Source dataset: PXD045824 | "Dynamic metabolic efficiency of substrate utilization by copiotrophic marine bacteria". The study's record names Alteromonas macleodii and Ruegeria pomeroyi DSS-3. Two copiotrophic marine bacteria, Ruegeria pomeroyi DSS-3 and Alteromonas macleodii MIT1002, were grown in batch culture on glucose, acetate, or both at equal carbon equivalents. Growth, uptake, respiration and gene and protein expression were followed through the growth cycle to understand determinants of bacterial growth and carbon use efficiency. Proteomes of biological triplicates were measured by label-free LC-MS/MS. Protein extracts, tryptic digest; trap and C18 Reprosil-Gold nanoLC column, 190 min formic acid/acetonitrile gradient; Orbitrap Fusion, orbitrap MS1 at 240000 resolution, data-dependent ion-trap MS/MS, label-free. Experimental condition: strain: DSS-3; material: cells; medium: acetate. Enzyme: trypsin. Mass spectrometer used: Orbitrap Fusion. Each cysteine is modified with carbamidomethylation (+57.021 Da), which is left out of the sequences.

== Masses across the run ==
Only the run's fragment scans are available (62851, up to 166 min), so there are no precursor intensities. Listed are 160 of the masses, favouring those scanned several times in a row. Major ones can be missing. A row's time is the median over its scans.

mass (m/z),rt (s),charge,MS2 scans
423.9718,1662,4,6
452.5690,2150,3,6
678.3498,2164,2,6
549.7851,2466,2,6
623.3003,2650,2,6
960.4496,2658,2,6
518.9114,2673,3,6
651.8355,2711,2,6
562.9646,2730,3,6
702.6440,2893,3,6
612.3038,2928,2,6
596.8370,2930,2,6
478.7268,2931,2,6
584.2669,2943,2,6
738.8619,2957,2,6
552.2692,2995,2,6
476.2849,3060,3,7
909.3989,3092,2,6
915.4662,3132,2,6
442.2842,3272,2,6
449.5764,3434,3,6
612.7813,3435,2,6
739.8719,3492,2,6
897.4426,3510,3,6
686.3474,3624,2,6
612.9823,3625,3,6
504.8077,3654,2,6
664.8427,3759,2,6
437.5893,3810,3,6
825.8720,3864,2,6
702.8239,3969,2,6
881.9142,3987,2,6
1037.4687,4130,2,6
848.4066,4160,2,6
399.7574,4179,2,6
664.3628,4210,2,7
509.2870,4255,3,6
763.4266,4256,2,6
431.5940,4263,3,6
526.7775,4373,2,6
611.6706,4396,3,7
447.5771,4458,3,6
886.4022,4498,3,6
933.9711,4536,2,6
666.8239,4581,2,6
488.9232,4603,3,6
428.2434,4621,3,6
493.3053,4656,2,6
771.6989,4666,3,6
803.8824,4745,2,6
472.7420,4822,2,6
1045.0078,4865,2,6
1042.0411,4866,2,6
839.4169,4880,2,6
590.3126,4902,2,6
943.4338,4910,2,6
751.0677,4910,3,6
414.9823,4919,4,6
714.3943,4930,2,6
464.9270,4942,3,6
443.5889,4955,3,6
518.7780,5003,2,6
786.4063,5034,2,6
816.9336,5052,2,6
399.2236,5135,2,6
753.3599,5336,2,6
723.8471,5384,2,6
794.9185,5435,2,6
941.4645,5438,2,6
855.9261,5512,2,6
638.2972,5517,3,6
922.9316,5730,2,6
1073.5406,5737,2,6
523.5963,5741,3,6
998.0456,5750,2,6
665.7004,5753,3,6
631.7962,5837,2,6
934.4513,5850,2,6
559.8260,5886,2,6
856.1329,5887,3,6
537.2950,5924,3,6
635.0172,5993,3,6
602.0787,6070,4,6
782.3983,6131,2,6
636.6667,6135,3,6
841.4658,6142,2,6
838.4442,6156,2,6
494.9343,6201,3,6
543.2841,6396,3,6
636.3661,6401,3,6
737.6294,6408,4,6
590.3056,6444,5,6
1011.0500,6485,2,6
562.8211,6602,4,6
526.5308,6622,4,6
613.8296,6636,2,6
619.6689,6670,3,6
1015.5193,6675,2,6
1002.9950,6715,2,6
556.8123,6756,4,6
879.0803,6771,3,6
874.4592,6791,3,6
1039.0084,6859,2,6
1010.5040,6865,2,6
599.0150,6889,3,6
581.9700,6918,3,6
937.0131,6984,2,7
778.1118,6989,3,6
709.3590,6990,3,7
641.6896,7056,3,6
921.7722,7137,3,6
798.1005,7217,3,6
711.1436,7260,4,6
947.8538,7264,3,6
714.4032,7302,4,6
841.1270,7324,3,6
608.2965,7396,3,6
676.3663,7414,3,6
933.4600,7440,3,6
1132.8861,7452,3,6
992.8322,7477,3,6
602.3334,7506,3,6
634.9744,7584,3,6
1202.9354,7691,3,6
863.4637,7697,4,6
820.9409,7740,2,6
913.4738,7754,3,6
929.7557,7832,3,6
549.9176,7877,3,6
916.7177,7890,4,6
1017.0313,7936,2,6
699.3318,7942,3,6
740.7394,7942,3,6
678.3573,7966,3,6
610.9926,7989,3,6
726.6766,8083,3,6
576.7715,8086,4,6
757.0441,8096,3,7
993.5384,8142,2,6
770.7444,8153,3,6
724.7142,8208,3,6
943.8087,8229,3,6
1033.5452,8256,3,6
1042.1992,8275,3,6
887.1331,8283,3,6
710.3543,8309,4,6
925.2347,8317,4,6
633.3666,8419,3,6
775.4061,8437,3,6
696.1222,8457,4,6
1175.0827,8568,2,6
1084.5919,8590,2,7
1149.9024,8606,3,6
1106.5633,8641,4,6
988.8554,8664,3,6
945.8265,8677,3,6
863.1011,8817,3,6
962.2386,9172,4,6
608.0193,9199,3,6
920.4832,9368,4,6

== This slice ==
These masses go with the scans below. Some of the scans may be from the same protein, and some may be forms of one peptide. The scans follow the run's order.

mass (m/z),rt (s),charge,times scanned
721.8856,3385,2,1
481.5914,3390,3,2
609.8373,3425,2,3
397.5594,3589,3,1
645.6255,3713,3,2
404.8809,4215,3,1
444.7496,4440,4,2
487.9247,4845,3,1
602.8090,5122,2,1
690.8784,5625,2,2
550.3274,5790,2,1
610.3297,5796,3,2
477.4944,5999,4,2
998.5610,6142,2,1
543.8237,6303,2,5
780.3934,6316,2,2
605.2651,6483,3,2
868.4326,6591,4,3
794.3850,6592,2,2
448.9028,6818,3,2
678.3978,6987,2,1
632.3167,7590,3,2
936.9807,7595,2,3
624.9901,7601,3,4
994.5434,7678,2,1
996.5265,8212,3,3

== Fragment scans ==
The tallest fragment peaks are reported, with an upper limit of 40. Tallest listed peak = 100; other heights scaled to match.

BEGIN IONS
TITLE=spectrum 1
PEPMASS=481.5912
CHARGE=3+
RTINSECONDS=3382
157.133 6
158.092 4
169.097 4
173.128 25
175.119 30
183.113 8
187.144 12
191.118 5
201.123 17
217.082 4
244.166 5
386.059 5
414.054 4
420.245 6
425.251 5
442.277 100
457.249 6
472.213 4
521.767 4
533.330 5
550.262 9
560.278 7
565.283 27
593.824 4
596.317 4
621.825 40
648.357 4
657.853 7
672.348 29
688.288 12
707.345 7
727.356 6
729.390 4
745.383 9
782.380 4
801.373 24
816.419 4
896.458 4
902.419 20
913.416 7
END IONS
Peak annotations: 158.092 y1-NH3+, 169.097 PA internal, 173.128 a2+, 175.119 y1+, 183.113 b2-H2O+, 201.123 b2+, 217.082 SE internal, 425.251 y4-NH3+, 442.277 y4+, 457.249 y8++, 472.213 AERD internal, 521.767 y9++, 565.283 y10++, 621.825 y11++, 672.348 y12++, 896.458 y8-NH3+
Candidate sequences:
1) VTLSEAERDPAVR 99%
Looks chimeric with: MQRPVDADISSVK, 3+, precursor 482.59. Ions: 420.245 y4+, 533.330 y5+, 648.357 y6+, 727.356 b6+, 913.416 b8+

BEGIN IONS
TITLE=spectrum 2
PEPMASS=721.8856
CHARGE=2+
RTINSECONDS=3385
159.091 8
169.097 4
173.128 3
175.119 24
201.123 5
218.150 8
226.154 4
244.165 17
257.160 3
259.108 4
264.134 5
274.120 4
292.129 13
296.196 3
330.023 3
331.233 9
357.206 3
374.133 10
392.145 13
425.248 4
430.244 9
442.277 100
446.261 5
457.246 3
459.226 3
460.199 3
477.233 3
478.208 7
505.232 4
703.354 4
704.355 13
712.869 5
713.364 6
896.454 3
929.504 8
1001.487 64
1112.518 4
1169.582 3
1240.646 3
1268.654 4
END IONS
The same neutral mass as scan 1, in a different charge state and at about the same time. The peaks in common include that scan's b2+, y1+, y4+ and y8++.
Peak annotations: 169.097 PA internal, 173.128 a2+, 175.119 y1+, 201.123 b2+, 257.160 y2-NH3+, 296.196 b3-H2O+, 357.206 y6++, 425.248 y4-NH3+, 442.277 y4+, 457.246 y8++, 713.364 precursor-NH3++, 896.454 y8-NH3+, 1001.487 b9+, 1169.582 b11+, 1240.646 a12+, 1268.654 b12+
Candidate sequences:
1) VTLSEAERDPAVR 99%

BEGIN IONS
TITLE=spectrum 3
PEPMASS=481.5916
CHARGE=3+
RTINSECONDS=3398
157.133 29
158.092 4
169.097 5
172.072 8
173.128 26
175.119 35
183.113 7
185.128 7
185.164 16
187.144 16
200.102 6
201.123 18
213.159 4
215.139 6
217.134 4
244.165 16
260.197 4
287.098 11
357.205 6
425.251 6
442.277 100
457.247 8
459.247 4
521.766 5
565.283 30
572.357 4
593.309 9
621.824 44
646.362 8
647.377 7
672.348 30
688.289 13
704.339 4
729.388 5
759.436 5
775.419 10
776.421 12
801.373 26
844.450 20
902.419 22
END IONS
The same precursor as scan 1 and at about the same time. Shared peaks include scan 1's b2+, y1+, y4+, y8++, y9++, y10++, y11++ and y12++.
Peak annotations: 158.092 y1-NH3+, 169.097 PA internal, 173.128 a2+, 175.119 y1+, 183.113 b2-H2O+, 187.144 TL-CO internal, 201.123 b2+, 215.139 TL internal, 357.205 y6++, 425.251 y4-NH3+, 442.277 y4+, 457.247 y8++, 521.766 y9++, 565.283 y10++, 621.824 y11++, 672.348 y12++
Candidate sequences:
1) VTLSEAERDPAVR 99%

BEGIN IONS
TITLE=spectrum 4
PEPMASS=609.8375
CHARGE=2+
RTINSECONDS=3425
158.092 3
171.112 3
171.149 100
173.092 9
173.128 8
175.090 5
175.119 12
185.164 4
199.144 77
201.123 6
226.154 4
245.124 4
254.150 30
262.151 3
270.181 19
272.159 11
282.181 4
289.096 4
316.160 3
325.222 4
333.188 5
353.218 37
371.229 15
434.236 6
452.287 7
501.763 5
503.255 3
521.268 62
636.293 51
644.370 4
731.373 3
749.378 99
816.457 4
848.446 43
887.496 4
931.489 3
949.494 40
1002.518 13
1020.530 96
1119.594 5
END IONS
Peak annotations: 158.092 y1-NH3+, 171.112 VA internal, 171.149 a2+, 173.092 AT internal, 173.128 TV-CO internal, 175.119 y1+, 199.144 b2+, 201.123 TV internal, 245.124 y2-NH3+, 254.150 VAT-H2O internal, 262.151 y2+, 270.181 b3+, 272.159 VAT internal, 316.160 y3-NH3+, 333.188 y3+, 353.218 b4-H2O+, 371.229 b4+, 434.236 y4+, 452.287 b5-H2O+, 501.763 y10-H2O++, 503.255 y5-H2O+, 521.268 y5+, 636.293 y6+, 731.373 y7-H2O+, 749.378 y7+, 848.446 y8+, 931.489 y9-H2O+, 949.494 y9+, 1002.518 y10-H2O+, 1020.530 y10+, 1119.594 y11+
Candidate sequences:
1) VVATVIDSTASR 99%

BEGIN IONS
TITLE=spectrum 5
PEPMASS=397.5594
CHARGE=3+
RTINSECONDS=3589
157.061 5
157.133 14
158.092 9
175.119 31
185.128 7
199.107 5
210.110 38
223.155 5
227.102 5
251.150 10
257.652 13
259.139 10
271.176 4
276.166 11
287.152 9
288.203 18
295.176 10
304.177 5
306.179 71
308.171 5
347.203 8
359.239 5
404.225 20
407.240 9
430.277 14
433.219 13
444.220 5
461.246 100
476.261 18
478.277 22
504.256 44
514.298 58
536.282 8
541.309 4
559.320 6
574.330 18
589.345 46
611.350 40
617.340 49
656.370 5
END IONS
Peak annotations: 157.133 AI-CO internal, 158.092 y1-NH3+, 175.119 y1+, 185.128 AI internal, 259.139 y2-NH3+, 276.166 y2+, 287.152 b2-NH3+, 304.177 b2+, 347.203 y3+, 404.225 y4+, 433.219 b3+, 444.220 y5-NH3+, 461.246 y5+, 476.261 a4+, 504.256 b4+, 574.330 y6+, 589.345 a5+, 617.340 b5+
Candidate sequences:
1) FREAILGGATR 99%

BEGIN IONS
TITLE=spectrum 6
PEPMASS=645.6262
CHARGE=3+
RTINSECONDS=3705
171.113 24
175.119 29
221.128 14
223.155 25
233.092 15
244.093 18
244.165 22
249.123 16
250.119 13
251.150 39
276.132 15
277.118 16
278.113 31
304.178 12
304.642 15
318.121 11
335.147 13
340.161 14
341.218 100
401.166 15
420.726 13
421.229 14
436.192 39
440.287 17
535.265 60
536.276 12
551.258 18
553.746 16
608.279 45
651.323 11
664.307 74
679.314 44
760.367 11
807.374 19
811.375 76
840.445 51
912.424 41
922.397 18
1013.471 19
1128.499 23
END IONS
Peak annotations: 175.119 y1+, 221.128 TF-CO internal, 223.155 a2+, 244.093 QD internal, 249.123 TF internal, 251.150 b2+, 276.132 b5++, 277.118 FE internal, 304.178 b3-H2O+, 304.642 b6++, 318.121 y2-NH3+, 335.147 y2+, 340.161 b7++, 436.192 y3+, 535.265 y4+, 551.258 b5+, 553.746 b11-H2O++, 608.279 b6+, 651.323 a7+, 664.307 y5+, 679.314 b7+, 807.374 b8+, 811.375 y6+, 912.424 y7+, 922.397 b9+, 1013.471 y8+, 1128.499 y9+
Candidate sequences:
1) HLANDGAQDTTFEVTCR 99%

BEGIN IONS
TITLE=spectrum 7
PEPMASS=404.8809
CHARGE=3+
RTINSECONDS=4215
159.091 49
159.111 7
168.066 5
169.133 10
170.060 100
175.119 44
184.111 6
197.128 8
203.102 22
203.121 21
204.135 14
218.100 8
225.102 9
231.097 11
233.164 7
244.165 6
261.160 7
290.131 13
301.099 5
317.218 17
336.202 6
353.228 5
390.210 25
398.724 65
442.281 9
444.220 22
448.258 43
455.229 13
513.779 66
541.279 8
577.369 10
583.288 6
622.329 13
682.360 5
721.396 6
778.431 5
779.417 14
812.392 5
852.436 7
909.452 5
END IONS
Peak annotations: 159.091 immonium W, 169.133 VP-CO internal, 175.119 y1+, 197.128 VP internal, 290.131 a2+, 353.228 PVR internal, 390.210 y7-NH3++, 398.724 y7++, 444.220 y4+, 448.258 y8++, 513.779 y9++, 583.288 y5-NH3+, 622.329 PVRPGD internal, 682.360 y6-NH3+, 778.431 y7-H2O+, 779.417 y7-NH3+
Candidate sequences:
1) WMVPVRPGDR 99%

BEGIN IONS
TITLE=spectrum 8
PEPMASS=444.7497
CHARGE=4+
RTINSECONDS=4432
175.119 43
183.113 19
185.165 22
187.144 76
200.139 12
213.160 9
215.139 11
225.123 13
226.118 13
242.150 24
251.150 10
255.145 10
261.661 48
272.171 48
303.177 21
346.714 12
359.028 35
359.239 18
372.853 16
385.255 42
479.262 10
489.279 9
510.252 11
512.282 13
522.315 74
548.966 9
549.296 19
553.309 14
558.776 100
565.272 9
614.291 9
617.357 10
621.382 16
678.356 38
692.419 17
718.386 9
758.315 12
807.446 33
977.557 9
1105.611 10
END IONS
Peak annotations: 175.119 y1+, 225.123 b2-NH3+, 242.150 b2+, 251.150 HL internal, 255.145 y2-NH3+, 261.661 y4++, 272.171 y2+, 346.714 y6++, 385.255 y3+, 479.262 y14+++, 489.279 y9++, 512.282 y15+++, 522.315 y4+, 553.309 y11++, 617.357 y12++, 621.382 y5+, 692.419 y6+, 718.386 y14++, 807.446 y7+, 977.557 y9+, 1105.611 y11+
Candidate sequences:
1) IQVSDKGAGIDAVHLPR 99%

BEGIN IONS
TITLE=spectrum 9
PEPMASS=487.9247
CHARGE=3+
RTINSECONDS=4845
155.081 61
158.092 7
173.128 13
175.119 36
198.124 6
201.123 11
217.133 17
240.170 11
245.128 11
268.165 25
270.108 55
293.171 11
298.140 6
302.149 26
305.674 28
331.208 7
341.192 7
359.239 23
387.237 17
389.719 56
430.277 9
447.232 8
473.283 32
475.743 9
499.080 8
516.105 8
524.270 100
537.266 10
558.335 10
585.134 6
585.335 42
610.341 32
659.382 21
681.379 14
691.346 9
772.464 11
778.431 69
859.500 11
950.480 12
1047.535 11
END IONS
Peak annotations: 155.081 PG internal, 158.092 y1-NH3+, 175.119 y1+, 217.133 a2+, 245.128 b2+, 268.165 PGL internal, 270.108 PGD internal, 302.149 b3+, 305.674 y5++, 341.192 y6++, 359.239 y3+, 389.719 y7++, 447.232 y8++, 473.283 y4+, 475.743 y9++, 524.270 y10++, 537.266 PGLPGD internal, 610.341 y5+, 681.379 y6+, 778.431 y7+, 950.480 y9+, 1047.535 y10+
Candidate sequences:
1) FPGLPGDPAHNLAR 99%

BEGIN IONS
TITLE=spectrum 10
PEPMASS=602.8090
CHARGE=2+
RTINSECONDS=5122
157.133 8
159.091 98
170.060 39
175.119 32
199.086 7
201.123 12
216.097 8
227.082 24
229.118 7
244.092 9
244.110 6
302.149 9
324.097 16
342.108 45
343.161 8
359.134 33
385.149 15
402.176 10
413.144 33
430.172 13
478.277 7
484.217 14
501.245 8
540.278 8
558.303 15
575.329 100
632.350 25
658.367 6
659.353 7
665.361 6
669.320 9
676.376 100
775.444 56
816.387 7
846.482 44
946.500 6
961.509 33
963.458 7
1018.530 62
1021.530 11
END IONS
Peak annotations: 159.091 immonium W, 175.119 y1+, 201.123 VT internal, 244.092 GDA internal, 244.110 b2+, 302.149 PGF internal, 343.161 GDAV internal, 359.134 b3+, 402.176 a4+, 430.172 b4+, 478.277 y4+, 558.303 y5-NH3+, 575.329 y5+, 658.367 y6-H2O+, 659.353 y6-NH3+, 676.376 y6+, 775.444 y7+, 846.482 y8+, 961.509 y9+, 1018.530 y10+
Candidate sequences:
1) WGDAVTPGFVR 99%

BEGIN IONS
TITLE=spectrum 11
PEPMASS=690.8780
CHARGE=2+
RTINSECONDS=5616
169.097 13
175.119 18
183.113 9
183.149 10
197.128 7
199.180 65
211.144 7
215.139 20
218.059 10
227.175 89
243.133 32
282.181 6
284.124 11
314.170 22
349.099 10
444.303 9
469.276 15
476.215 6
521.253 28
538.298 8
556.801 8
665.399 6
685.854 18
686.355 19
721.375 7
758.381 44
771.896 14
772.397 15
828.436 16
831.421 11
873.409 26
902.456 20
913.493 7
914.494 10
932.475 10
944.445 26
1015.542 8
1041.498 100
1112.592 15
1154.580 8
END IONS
Peak annotations: 169.097 PA internal, 175.119 y1+, 183.149 IP-CO internal, 199.180 a2+, 211.144 IP internal, 227.175 b2+, 282.181 IPA internal, 284.124 PAD internal, 521.253 y9++, 538.298 y4+, 758.381 y6+, 873.409 y7+, 944.445 y8+, 1041.498 y9+, 1154.580 y10+
Candidate sequences:
1) LLIPADGYYVTR 99%

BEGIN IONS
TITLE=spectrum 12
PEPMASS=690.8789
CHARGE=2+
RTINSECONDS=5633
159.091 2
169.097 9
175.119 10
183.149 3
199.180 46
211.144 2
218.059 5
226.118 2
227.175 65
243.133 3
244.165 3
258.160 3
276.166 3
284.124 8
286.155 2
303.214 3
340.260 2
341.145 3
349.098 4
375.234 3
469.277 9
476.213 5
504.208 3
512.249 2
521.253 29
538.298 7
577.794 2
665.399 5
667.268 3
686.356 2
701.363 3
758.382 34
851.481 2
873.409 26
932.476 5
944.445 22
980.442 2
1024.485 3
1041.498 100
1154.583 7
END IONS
The same precursor as scan 11 and at about the same time. Recurring here: that scan's y1+, y4+, y6+, y7+, y8+, y9+, y9++ and y10+.
Peak annotations: 169.097 PA internal, 175.119 y1+, 183.149 IP-CO internal, 199.180 a2+, 211.144 IP internal, 227.175 b2+, 276.166 y2+, 284.124 PAD internal, 340.260 b3+, 341.145 PADG internal, 375.234 y3+, 504.208 PADGY internal, 512.249 y9-H2O++, 521.253 y9++, 538.298 y4+, 577.794 y10++, 667.268 PADGYY internal, 701.363 y5+, 758.382 y6+, 873.409 y7+, 944.445 y8+, 1041.498 y9+, 1154.583 y10+
Candidate sequences:
1) LLIPADGYYVTR 99%

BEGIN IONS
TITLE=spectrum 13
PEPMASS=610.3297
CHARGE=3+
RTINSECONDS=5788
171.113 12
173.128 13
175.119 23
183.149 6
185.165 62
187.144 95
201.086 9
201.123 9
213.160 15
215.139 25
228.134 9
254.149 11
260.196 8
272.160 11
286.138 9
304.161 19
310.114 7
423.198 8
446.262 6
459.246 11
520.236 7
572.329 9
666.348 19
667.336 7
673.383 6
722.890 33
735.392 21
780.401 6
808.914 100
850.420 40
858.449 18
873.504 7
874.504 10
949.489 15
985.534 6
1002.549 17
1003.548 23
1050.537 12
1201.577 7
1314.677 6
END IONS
Peak annotations: 173.128 LS-CO internal, 175.119 y1+, 185.165 a2+, 201.123 LS internal, 213.160 b2+, 228.134 LN internal, 286.138 GDL internal, 304.161 y2+, 520.236 y4+, 666.348 y11++, 722.890 y12++, 780.401 y13++, 808.914 y14++, 858.449 y15++, 1201.577 y10-NH3+
Candidate sequences:
1) LVGDLLSLNRVESEER 99%
Looks chimeric with: TIESLNLADLK, 2+, precursor 608.84. Ions: 215.139 b2+, 260.196 y2+, 446.262 y4+, 673.383 y6+, 873.504 y8+, 1002.549 y9+

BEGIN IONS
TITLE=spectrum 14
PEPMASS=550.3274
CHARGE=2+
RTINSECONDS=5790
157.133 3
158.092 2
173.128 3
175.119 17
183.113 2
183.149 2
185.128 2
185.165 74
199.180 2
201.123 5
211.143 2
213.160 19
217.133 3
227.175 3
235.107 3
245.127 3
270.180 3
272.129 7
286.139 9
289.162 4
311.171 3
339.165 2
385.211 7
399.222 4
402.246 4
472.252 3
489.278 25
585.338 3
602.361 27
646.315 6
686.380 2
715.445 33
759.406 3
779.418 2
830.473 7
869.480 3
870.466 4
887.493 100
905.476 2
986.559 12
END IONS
Peak annotations: 158.092 y1-NH3+, 173.128 LS-CO internal, 175.119 y1+, 183.113 LS-H2O internal, 185.165 a2+, 199.180 LL-CO internal, 201.123 LS internal, 213.160 b2+, 227.175 LL internal, 270.180 b3+, 286.139 GDL internal, 289.162 y2+, 385.211 b4+, 399.222 GDLL internal, 402.246 y3+, 472.252 y4-NH3+, 489.278 y4+, 585.338 y5-NH3+, 602.361 y5+, 715.445 y6+, 830.473 y7+, 869.480 y8-H2O+, 870.466 y8-NH3+, 887.493 y8+, 986.559 y9+
Candidate sequences:
1) LVGDLLSLNR 99%

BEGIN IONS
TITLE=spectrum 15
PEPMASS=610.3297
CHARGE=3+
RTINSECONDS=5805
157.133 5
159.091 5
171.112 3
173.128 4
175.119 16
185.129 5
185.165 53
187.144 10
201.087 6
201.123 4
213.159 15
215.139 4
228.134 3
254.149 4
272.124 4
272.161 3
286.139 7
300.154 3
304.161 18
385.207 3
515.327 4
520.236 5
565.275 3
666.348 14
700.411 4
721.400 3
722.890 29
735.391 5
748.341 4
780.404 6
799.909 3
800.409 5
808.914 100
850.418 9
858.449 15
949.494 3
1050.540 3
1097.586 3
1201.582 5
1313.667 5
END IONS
Same precursor as scan 13 and at about the same time. Shared peaks include scan 13's y1+, y2+, y4+, y11++, y12++, y13++, y14++ and y15++.
Peak annotations: 173.128 LS-CO internal, 175.119 y1+, 185.165 a2+, 201.123 LS internal, 213.159 b2+, 228.134 LN internal, 272.124 VGD internal, 286.139 GDL internal, 304.161 y2+, 385.207 b4+, 520.236 y4+, 666.348 y11++, 722.890 y12++, 748.341 y6+, 780.404 y13++, 799.909 y14-H2O++, 800.409 y14-NH3++, 808.914 y14++, 858.449 y15++, 1201.582 y10-NH3+, 1313.667 y11-H2O+
Candidate sequences:
1) LVGDLLSLNRVESEER 99%

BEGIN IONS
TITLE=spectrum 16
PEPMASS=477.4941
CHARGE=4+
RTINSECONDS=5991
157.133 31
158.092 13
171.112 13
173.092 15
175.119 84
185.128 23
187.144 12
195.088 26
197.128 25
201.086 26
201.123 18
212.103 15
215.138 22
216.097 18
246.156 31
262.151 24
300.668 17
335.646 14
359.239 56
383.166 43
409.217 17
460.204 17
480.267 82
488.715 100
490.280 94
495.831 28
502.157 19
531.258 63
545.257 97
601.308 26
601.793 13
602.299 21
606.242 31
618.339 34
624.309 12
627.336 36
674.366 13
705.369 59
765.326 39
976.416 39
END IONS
Peak annotations: 157.133 LA-CO internal, 158.092 y1-NH3+, 171.112 GL internal, 175.119 y1+, 185.128 LA internal, 195.088 b2+, 201.123 LS internal, 212.103 PGG internal, 216.097 SQ internal, 246.156 y2+, 359.239 y3+, 383.166 b7++, 460.204 b9++, 488.715 b10++, 490.280 y4+, 545.257 b11++, 601.308 y5-NH3+, 601.793 b12++, 618.339 y5+, 705.369 y6+, 765.326 b7+, 976.416 b10+
Candidate sequences:
1) HGPDRSDPGGLLSQMLAR 99%

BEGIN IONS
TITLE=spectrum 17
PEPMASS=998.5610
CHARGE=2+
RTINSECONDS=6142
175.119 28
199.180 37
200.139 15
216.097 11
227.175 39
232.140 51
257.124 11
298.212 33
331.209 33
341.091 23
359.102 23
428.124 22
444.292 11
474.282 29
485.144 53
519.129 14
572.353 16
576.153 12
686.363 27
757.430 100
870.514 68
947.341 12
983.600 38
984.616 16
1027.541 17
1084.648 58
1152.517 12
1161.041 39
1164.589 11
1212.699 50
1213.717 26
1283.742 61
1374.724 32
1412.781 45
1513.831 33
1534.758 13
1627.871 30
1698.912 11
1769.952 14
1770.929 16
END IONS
Peak annotations: 175.119 y1+, 199.180 a2+, 216.097 NT internal, 227.175 b2+, 232.140 y2+, 257.124 QQ internal, 298.212 b3+, 331.209 y3+, 444.292 y4+, 572.353 y5+, 757.430 y7+, 870.514 y8+, 983.600 y9+, 1084.648 y10+, 1212.699 y11+, 1283.742 y12+, 1412.781 y13+, 1513.831 y14+, 1627.871 y15+, 1698.912 y16+, 1769.952 y17+
Candidate sequences:
1) IIAANTEAQTLLGQQIVGR 99%

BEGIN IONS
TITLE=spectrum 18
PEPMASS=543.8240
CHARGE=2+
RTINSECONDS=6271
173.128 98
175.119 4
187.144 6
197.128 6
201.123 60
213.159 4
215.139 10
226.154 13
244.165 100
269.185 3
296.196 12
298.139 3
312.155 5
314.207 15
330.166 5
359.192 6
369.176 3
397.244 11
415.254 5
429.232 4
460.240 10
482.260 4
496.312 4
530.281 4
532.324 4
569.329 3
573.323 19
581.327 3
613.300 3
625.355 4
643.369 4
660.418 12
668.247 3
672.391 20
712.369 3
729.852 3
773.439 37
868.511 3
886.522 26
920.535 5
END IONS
Peak annotations: 173.128 a2+, 187.144 LT-CO internal, 201.123 b2+, 213.159 VL internal, 215.139 LT internal, 226.154 y2-H2O+, 244.165 y2+, 296.196 b3-H2O+, 312.155 LTD-H2O internal, 314.207 b3+, 330.166 LTD internal, 359.192 y3+, 397.244 b4-H2O+, 415.254 b4+, 429.232 VLTD internal, 460.240 y4+, 496.312 b5-H2O+, 573.323 y5+, 672.391 y6+, 773.439 y7+, 868.511 y8-H2O+, 886.522 y8+
Candidate sequences:
1) SLLTVLTDPK 99%
Looks chimeric with: VPAEALMPYPFLRK, 3+, precursor 544.64. Ions: 197.128 b2+, 581.327 b6+, 660.418 y5+, 712.369 b7+, 920.535 y7+

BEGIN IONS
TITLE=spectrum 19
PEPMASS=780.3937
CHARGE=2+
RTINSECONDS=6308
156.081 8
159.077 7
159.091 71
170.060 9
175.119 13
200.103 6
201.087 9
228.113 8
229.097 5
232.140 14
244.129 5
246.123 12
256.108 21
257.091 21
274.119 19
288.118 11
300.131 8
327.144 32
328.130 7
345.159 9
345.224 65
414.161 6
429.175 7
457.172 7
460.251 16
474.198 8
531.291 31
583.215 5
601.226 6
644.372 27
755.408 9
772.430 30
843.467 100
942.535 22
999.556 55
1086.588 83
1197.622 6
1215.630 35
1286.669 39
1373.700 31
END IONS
Peak annotations: 159.077 SA internal, 159.091 immonium W, 175.119 y1+, 200.103 AQ internal, 201.087 AE internal, 232.140 y2+, 244.129 SGV internal, 246.123 a2+, 256.108 b2-H2O+, 274.119 b2+, 288.118 SAE internal, 327.144 b3-H2O+, 345.159 b3+, 345.224 y3+, 460.251 y4+, 474.198 b4+, 531.291 y5+, 644.372 y6+, 755.408 y7-NH3+, 772.430 y7+, 843.467 y8+, 942.535 y9+, 999.556 y10+, 1086.588 y11+, 1197.622 y12-H2O+, 1215.630 y12+, 1286.669 y13+, 1373.700 y14+
Candidate sequences:
1) WSAESGVAQIADLGR 99%

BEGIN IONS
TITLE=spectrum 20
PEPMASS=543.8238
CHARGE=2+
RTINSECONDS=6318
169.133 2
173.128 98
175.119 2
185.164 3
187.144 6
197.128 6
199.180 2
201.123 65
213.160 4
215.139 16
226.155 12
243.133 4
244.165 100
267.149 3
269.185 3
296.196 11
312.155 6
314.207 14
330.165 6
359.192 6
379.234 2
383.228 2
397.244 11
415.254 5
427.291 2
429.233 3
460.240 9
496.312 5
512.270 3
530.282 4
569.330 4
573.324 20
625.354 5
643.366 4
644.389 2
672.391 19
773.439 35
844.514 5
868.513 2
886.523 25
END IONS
Same precursor as scan 18. The peaks in common include scan 18's b4+, y2+, y3+, y4+, y5+, y6+, y7+ and y8+.
Peak annotations: 173.128 a2+, 185.164 VL-CO internal, 187.144 LT-CO internal, 197.128 LT-H2O internal, 201.123 b2+, 213.160 VL internal, 215.139 LT internal, 226.155 y2-H2O+, 244.165 y2+, 296.196 b3-H2O+, 312.155 LTD-H2O internal, 314.207 b3+, 330.165 LTD internal, 359.192 y3+, 397.244 b4-H2O+, 415.254 b4+, 427.291 LLTV internal, 429.233 VLTD internal, 460.240 y4+, 496.312 b5-H2O+, 573.324 y5+, 672.391 y6+, 773.439 y7+, 868.513 y8-H2O+, 886.523 y8+
Candidate sequences:
1) SLLTVLTDPK 99%

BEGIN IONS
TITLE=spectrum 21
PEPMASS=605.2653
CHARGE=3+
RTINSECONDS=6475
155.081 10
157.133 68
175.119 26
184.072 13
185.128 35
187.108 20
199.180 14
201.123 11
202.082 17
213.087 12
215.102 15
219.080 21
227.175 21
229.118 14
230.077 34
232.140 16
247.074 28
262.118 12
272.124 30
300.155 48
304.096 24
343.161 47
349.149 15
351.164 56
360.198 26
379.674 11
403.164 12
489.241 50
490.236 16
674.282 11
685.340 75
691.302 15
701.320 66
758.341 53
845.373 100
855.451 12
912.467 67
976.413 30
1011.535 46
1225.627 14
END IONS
Peak annotations: 175.119 y1+, 213.087 b2-H2O+, 232.140 y2+, 300.155 a3+, 758.341 b7+, 845.373 b8+
Candidate sequences:
1) ETPMLDASEGYTTADGR 40%
2) other 60%
Looks chimeric with: ALDMGVDVVGGIPHFER, 3+, precursor 604.64. Ions: 185.128 b2+, 685.340 y5+, 855.451 y7+, 912.467 y8+, 1011.535 y9+, 1225.627 y11+

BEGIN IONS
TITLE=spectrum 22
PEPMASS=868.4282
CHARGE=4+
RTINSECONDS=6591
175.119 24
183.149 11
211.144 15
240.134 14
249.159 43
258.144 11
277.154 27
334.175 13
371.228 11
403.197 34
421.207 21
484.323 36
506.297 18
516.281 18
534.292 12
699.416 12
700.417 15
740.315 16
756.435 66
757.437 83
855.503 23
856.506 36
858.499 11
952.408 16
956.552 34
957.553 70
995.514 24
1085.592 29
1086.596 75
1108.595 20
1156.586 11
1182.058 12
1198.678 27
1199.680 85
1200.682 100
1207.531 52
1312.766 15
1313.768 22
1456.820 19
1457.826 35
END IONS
Peak annotations: 175.119 y1+, 952.408 y9+, 995.514 b11+, 1108.595 b12+, 1182.058 y22++, 1207.531 y12+
Candidate sequences:
1) GAGLDKGEPVALPLVQSSMYHLPGTPDGSNSYGR 60%
2) other 40%

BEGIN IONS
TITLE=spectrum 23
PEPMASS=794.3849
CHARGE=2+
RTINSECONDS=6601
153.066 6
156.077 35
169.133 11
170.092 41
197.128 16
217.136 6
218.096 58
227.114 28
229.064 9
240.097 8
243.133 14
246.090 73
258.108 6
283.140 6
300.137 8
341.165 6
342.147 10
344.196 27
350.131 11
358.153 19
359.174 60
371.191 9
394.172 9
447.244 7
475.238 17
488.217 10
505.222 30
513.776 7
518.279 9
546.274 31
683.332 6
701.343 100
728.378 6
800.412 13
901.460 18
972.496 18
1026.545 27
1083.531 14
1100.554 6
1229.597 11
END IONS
Peak annotations: 156.077 y1+, 169.133 VP-CO internal, 197.128 VP internal, 218.096 a2+, 227.114 y2+, 229.064 b2-NH3+, 240.097 EQ-H2O internal, 243.133 LE internal, 246.090 b2+, 258.108 EQ internal, 341.165 b3-H2O+, 342.147 b3-NH3+, 344.196 PVF internal, 358.153 y3+, 359.174 b3+, 371.191 LEQ internal, 475.238 PVFM internal, 488.217 b4+, 505.222 y4+, 546.274 PVFMA internal, 701.343 y6+, 800.412 y7+, 901.460 y8+, 972.496 y9+, 1100.554 y10+, 1229.597 y11+
Candidate sequences:
1) NMLEQATVPVFMAH 99%

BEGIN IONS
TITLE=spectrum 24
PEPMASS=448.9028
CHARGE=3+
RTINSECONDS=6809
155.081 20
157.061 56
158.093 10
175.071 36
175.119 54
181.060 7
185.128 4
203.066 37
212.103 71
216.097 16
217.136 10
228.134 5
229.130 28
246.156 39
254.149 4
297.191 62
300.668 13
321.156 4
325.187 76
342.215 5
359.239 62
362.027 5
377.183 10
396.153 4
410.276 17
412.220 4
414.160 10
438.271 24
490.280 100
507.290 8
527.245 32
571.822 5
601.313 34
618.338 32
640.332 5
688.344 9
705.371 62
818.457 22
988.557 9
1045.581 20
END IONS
Compared with scan 16, the neutral mass is about 562.26 Da lighter. Shared peaks include scan 16's y1+, y2+, y3+, y4+, y5+ and y6+. Moved by the same mass: that scan's b7+ to 203.066 (b2+ here), b10+ to 414.160 (b5+ here).
Peak annotations: 155.081 PG internal, 158.093 y1-NH3+, 175.071 a2+, 175.119 y1+, 185.128 LA internal, 203.066 b2+, 212.103 PGG internal, 216.097 SQ internal, 228.134 GGL internal, 229.130 y2-NH3+, 246.156 y2+, 325.187 PGGL internal, 342.215 y3-NH3+, 359.239 y3+, 396.153 b5-H2O+, 414.160 b5+, 438.271 PGGLL internal, 490.280 y4+, 527.245 b6+, 571.822 y11++, 601.313 y5-NH3+, 618.338 y5+, 640.332 b7+, 688.344 y6-NH3+, 705.371 y6+, 818.457 y7+, 988.557 y9+, 1045.581 y10+
Candidate sequences:
1) SDPGGLLSQMLAR 99%

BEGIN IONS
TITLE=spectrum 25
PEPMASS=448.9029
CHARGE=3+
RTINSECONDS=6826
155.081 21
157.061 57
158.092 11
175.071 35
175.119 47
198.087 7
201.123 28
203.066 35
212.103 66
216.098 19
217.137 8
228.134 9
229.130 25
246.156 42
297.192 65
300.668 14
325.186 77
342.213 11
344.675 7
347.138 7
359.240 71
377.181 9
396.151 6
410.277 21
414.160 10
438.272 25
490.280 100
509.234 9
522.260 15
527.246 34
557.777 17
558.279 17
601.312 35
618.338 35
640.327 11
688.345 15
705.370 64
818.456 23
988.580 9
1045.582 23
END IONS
Same precursor as scan 24 and at about the same time. Shared peaks include that scan's y1+, y2+, y3+, y4+, y5+, y6+, y7+ and y10+.
Peak annotations: 155.081 PG internal, 158.092 y1-NH3+, 175.071 a2+, 175.119 y1+, 198.087 SQ-H2O internal, 201.123 LS internal, 203.066 b2+, 212.103 PGG internal, 216.098 SQ internal, 228.134 GGL internal, 229.130 y2-NH3+, 246.156 y2+, 325.186 PGGL internal, 342.213 y3-NH3+, 344.675 y6-NH3++, 347.138 SQM internal, 359.240 y3+, 396.151 b5-H2O+, 414.160 b5+, 438.272 PGGLL internal, 490.280 y4+, 509.234 b6-H2O+, 527.246 b6+, 601.312 y5-NH3+, 618.338 y5+, 640.327 b7+, 688.345 y6-NH3+, 705.370 y6+, 818.456 y7+, 1045.582 y10+
Candidate sequences:
1) SDPGGLLSQMLAR 99%

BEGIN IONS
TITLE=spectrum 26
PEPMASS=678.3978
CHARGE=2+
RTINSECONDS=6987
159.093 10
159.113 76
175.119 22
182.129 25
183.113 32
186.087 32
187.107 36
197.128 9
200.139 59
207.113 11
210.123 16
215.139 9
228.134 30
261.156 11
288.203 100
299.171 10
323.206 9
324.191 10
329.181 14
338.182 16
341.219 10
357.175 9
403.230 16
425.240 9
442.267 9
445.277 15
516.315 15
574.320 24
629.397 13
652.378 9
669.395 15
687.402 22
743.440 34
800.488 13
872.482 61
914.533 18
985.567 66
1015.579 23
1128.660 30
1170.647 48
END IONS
Peak annotations: 200.139 a2+, 210.123 b2-H2O+, 228.134 b2+, 299.171 NAI internal, 323.206 b3-H2O+, 324.191 b3-NH3+, 329.181 LTN internal, 341.219 b3+, 357.175 IEN internal, 425.240 b4-NH3+, 442.267 b4+, 445.277 y4+, 574.320 y5+, 669.395 b6+, 687.402 y6+, 800.488 y7+, 914.533 y8+, 1015.579 y9+, 1128.660 y10+
Candidate sequences:
1) QVLTNLIENAIK 99%
Looks chimeric with: SVGQLENLLDIR, 2+, precursor 678.87. Ions: 175.119 y1+, 187.107 b2+, 288.203 y2+, 403.230 y3+, 516.315 y4+, 629.397 y5+, 743.440 y6+, 872.482 y7+, 985.567 y8+, 1170.647 y10+

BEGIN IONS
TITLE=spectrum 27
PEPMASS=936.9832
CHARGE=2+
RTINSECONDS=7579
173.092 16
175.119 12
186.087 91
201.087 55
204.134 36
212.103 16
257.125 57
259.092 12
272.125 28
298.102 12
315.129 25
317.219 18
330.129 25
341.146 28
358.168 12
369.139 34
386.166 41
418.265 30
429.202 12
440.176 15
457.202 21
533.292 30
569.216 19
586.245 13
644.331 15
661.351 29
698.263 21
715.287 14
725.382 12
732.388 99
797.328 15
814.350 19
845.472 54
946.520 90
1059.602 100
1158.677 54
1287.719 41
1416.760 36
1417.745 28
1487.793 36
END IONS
Peak annotations: 173.092 AE-CO internal, 186.087 b2+, 201.087 AE internal, 204.134 y2+, 257.125 b3+, 259.092 EE internal, 272.125 AEA internal, 315.129 NAE internal, 317.219 y3+, 330.129 EAE internal, 369.139 b4-NH3+, 386.166 b4+, 418.265 y4+, 440.176 b5-NH3+, 457.202 b5+, 533.292 y5+, 569.216 b6-NH3+, 586.245 b6+, 661.351 y6+, 698.263 b7-NH3+, 715.287 b7+, 732.388 y7+, 797.328 b8-NH3+, 814.350 b8+, 845.472 y8+, 946.520 y9+, 1059.602 y10+, 1158.677 y11+, 1287.719 y12+, 1416.760 y13+, 1487.793 y14+
Candidate sequences:
1) ANAEAEEVLTLAQDTLGK 99%

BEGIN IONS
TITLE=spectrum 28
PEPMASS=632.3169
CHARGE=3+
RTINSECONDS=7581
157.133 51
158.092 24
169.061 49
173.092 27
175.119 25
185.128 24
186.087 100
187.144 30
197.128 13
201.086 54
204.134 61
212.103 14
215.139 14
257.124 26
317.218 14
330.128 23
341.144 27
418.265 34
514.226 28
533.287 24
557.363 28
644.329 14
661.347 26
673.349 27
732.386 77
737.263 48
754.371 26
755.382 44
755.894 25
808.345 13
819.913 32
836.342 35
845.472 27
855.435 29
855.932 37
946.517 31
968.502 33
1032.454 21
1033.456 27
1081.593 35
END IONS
Relative to scan 27, the neutral mass is about 21.98 Da heavier. Recurring here: that scan's y2+, y3+, y4+, y5+, y6+, y7+, y8+ and y9+. Moved by the same mass: scan 27's b7+ to 737.263, b8+ to 836.342.
Peak annotations: 157.133 LA-CO internal, 158.092 a2+, 169.061 b2-NH3+, 173.092 AE-CO internal, 185.128 LA internal, 186.087 b2+, 187.144 LT-CO internal, 197.128 LT-H2O internal, 201.086 AE internal, 204.134 y2+, 215.139 LT internal, 257.124 b3+, 317.218 y3+, 418.265 y4+, 533.287 y5+, 644.329 y6-NH3+, 661.347 y6+, 732.386 y7+, 737.263 b7+, 755.382 y14++, 808.345 a8+, 819.913 y15++, 836.342 b8+, 845.472 y8+, 855.435 y16++, 855.932 y16++ isotope, 946.517 y9+, 1032.454 b10-H2O+, 1033.456 b10-NH3+
Candidate sequences:
1) ANAEAEEVLTLAQDTLGK, carrying a sodium ion in place of a proton (+21.982 Da) at an undetermined site 90%

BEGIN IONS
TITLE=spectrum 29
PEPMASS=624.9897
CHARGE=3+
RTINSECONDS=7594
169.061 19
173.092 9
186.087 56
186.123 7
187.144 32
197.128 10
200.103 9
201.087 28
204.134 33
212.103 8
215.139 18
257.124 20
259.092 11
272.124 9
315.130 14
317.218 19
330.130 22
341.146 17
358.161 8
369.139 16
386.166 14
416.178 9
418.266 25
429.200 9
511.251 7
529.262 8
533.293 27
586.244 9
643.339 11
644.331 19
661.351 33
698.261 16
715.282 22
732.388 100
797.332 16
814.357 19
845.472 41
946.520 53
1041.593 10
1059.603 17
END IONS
The same neutral mass as scan 27, in a different charge state and at about the same time. The peaks in common include that scan's y3+, y4+, y5+, y6+, y7+, y8+, y9+ and y10+.
Peak annotations: 169.061 b2-NH3+, 173.092 AE-CO internal, 186.087 b2+, 186.123 y2-H2O+, 187.144 LT-CO internal, 197.128 LT-H2O internal, 200.103 AQ internal, 201.087 AE internal, 204.134 y2+, 215.139 LT internal, 257.124 b3+, 259.092 EE internal, 272.124 AEA internal, 315.130 NAE internal, 317.218 y3+, 330.130 EAE internal, 358.161 EEV internal, 369.139 b4-NH3+, 386.166 b4+, 416.178 AQDT internal, 418.266 y4+, 429.200 AEEV internal, 533.293 y5+, 586.244 b6+, 643.339 y6-H2O+, 644.331 y6-NH3+, 661.351 y6+, 698.261 b7-NH3+, 715.282 b7+, 732.388 y7+, 797.332 b8-NH3+, 814.357 b8+, 845.472 y8+, 946.520 y9+, 1041.593 y10-H2O+, 1059.603 y10+
Candidate sequences:
1) ANAEAEEVLTLAQDTLGK 99%

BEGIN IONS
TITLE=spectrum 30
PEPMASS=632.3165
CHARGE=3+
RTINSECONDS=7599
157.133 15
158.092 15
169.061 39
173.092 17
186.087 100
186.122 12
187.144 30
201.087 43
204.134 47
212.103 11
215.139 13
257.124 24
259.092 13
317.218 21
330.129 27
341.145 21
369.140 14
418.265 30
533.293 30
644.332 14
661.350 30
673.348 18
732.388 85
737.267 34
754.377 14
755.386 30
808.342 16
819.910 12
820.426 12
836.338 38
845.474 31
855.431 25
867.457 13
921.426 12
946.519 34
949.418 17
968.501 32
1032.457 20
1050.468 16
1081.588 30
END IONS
The same precursor as scan 28 and at about the same time. A modification may sit on another residue here, which would move the fragments between the two sites. The peaks in common include that scan's y5+, y6+, y7+, y8+, y9+, y14++, y15++ and y16++.
Peak annotations: 158.092 a2+, 169.061 b2-NH3+, 173.092 AE-CO internal, 186.087 b2+, 186.122 y2-H2O+, 187.144 LT-CO internal, 201.087 AE internal, 204.134 y2+, 215.139 LT internal, 257.124 b3+, 317.218 y3+, 330.129 EAE internal, 369.140 b4-NH3+, 418.265 y4+, 533.293 y5+, 661.350 y6+, 732.388 y7+, 737.267 b7+, 755.386 y14++, 808.342 a8+, 819.910 y15++, 836.338 b8+, 845.474 y8+, 855.431 y16++, 921.426 a9+, 946.519 y9+, 949.418 b9+, 1032.457 b10-H2O+, 1050.468 b10+
Candidate sequences:
1) ANAEAEEVLTLAQDTLGK + a sodium ion in place of a proton (+21.982 Da) (site open) 90%

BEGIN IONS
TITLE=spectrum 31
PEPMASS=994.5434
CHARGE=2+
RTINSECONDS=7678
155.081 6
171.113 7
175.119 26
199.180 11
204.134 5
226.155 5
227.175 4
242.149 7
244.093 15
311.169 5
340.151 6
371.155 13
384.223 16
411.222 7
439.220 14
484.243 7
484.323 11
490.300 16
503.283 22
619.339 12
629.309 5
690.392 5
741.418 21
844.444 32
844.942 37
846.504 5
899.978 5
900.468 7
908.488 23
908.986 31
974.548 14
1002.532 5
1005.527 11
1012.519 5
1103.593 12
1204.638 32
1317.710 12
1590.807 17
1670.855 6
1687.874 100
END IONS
Peak annotations: -
Candidate sequences: unassigned
Part of the spectrum fits: GIKPGSEITEELLETLTR, 2+, precursor 993.54. Ions: 171.113 b2+, 175.119 y1+, 490.300 y4+, 619.339 y5+, 974.548 y8+, 1103.593 y9+, 1204.638 y10+, 1687.874 y15+

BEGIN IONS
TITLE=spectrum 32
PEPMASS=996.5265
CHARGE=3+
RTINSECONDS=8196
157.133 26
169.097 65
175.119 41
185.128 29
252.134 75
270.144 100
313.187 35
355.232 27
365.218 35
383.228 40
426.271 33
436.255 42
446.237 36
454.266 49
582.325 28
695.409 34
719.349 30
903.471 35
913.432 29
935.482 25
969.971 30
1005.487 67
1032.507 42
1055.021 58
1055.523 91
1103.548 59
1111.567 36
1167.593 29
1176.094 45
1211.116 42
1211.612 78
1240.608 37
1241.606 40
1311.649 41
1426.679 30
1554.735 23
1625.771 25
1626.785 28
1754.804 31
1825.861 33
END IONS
Peak annotations: 157.133 a2+, 169.097 AP internal, 175.119 y1+, 185.128 b2+, 252.134 PAT-H2O internal, 270.144 PAT internal, 313.187 LAQ internal, 355.232 VALA internal, 383.228 PATL internal, 426.271 a5+, 436.255 b5-H2O+, 446.237 y4+, 454.266 b5+, 582.325 PATLAQ internal, 719.349 y6+, 903.471 y8+, 913.432 y17++, 969.971 y18++, 1005.487 y19++, 1032.507 y9+, 1055.021 y20++, 1055.523 y20++ isotope, 1103.548 y10+, 1111.567 y21++, 1211.116 y23++, 1211.612 y23++ isotope, 1240.608 y11+, 1241.606 y11+ isotope, 1311.649 y12+, 1426.679 y13+, 1554.735 y14+, 1625.771 y15+, 1626.785 y15+ isotope, 1754.804 y16+, 1825.861 y17+
Candidate sequences:
1) IAPATLAQLVALAEAQDAHAEALCLGVDR 98%

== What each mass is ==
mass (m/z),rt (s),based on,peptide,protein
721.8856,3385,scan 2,VTLSEAERDPAVR,histidine kinase (Q5LS23)
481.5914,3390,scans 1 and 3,VTLSEAERDPAVR,histidine kinase (Q5LS23)
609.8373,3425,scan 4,VVATVIDSTASR,MaoC domain protein (Q5LV88)
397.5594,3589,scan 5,FREAILGGATR,Universal stress protein family protein (Q5LMN6)
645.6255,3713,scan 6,HLANDGAQDTTFEVTCR,histidine kinase (Q5LS23)
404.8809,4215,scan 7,WMVPVRPGDR,MaoC domain protein (Q5LV88)
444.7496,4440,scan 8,IQVSDKGAGIDAVHLPR,histidine kinase (Q5LS23)
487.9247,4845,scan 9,FPGLPGDPAHNLAR,Cys/Met metabolism PLP-dependent enzyme family protein (Q5LN68)
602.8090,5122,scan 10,WGDAVTPGFVR,Cys/Met metabolism PLP-dependent enzyme family protein (Q5LN68)
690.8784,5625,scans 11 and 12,LLIPADGYYVTR,Cys/Met metabolism PLP-dependent enzyme family protein (Q5LN68)
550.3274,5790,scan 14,LVGDLLSLNR,histidine kinase (Q5LS23)
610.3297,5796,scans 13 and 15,LVGDLLSLNRVESEER,histidine kinase (Q5LS23)
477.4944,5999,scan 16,HGPDRSDPGGLLSQMLAR,Universal stress protein family protein (Q5LMN6)
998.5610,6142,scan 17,IIAANTEAQTLLGQQIVGR,histidine kinase (Q5LS23)
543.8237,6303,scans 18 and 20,SLLTVLTDPK,Universal stress protein family protein (Q5LMN6)
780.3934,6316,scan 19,WSAESGVAQIADLGR,Universal stress protein family protein (Q5LMN6)
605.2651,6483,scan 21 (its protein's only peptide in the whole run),ETPMLDASEGYTTADGR (only a guess),"Branched-chain amino acid ABC transporter, ATP-binding protein (Q5LNB7), if the peptide is right (rests on one peptide)"
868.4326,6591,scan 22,GAGLDKGEPVALPLVQSSMYHLPGTPDGSNSYGR (uncertain),"Cys/Met metabolism PLP-dependent enzyme family protein (Q5LN68), if the peptide is right"
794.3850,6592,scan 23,NMLEQATVPVFMAH,Universal stress protein family protein (Q5LMN6)
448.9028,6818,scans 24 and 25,SDPGGLLSQMLAR,Universal stress protein family protein (Q5LMN6)
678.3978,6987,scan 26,QVLTNLIENAIK,histidine kinase (Q5LS23)
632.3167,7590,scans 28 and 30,ANAEAEEVLTLAQDTLGK with a sodium ion in place of a proton (+21.982 Da); the site is not settled,Universal stress protein family protein (Q5LMN6)
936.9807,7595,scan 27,ANAEAEEVLTLAQDTLGK,Universal stress protein family protein (Q5LMN6)
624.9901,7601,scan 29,ANAEAEEVLTLAQDTLGK,Universal stress protein family protein (Q5LMN6)
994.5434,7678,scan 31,unknown,-
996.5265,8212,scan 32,IAPATLAQLVALAEAQDAHAEALCLGVDR,Universal stress protein family protein (Q5LMN6)

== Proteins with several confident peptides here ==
- Scans 1, 2, 3, 6, 8, 13, 14, 15, 17 and 26: 7 peptides of histidine kinase (SPO1947, Q5LS23). These scans cover residues 26-44, 73-89, 172-187, 238-249, 259-271 and 277-293 of its 348 residues.
- Scans 4 and 7: 2 peptides of MaoC domain protein (SPO0814, Q5LV88). These scans cover residues 89-98 and 101-112 of its 147 residues.
- Scans 5, 16, 18, 19, 20, 23, 24, 25, 27, 28, 29, 30 and 32: 8 peptides of Universal stress protein family protein (SPO3527, Q5LMN6). These scans cover residues 5-43, 65-82, 87-101, 195-212 and 255-279 of its 279 residues.
- Scans 9, 10, 11 and 12: 3 peptides of Cys/Met metabolism PLP-dependent enzyme family protein (SPO3344, Q5LN68). These scans cover residues 87-98, 267-280 and 329-339 of its 361 residues. Scan 22 may belong here too.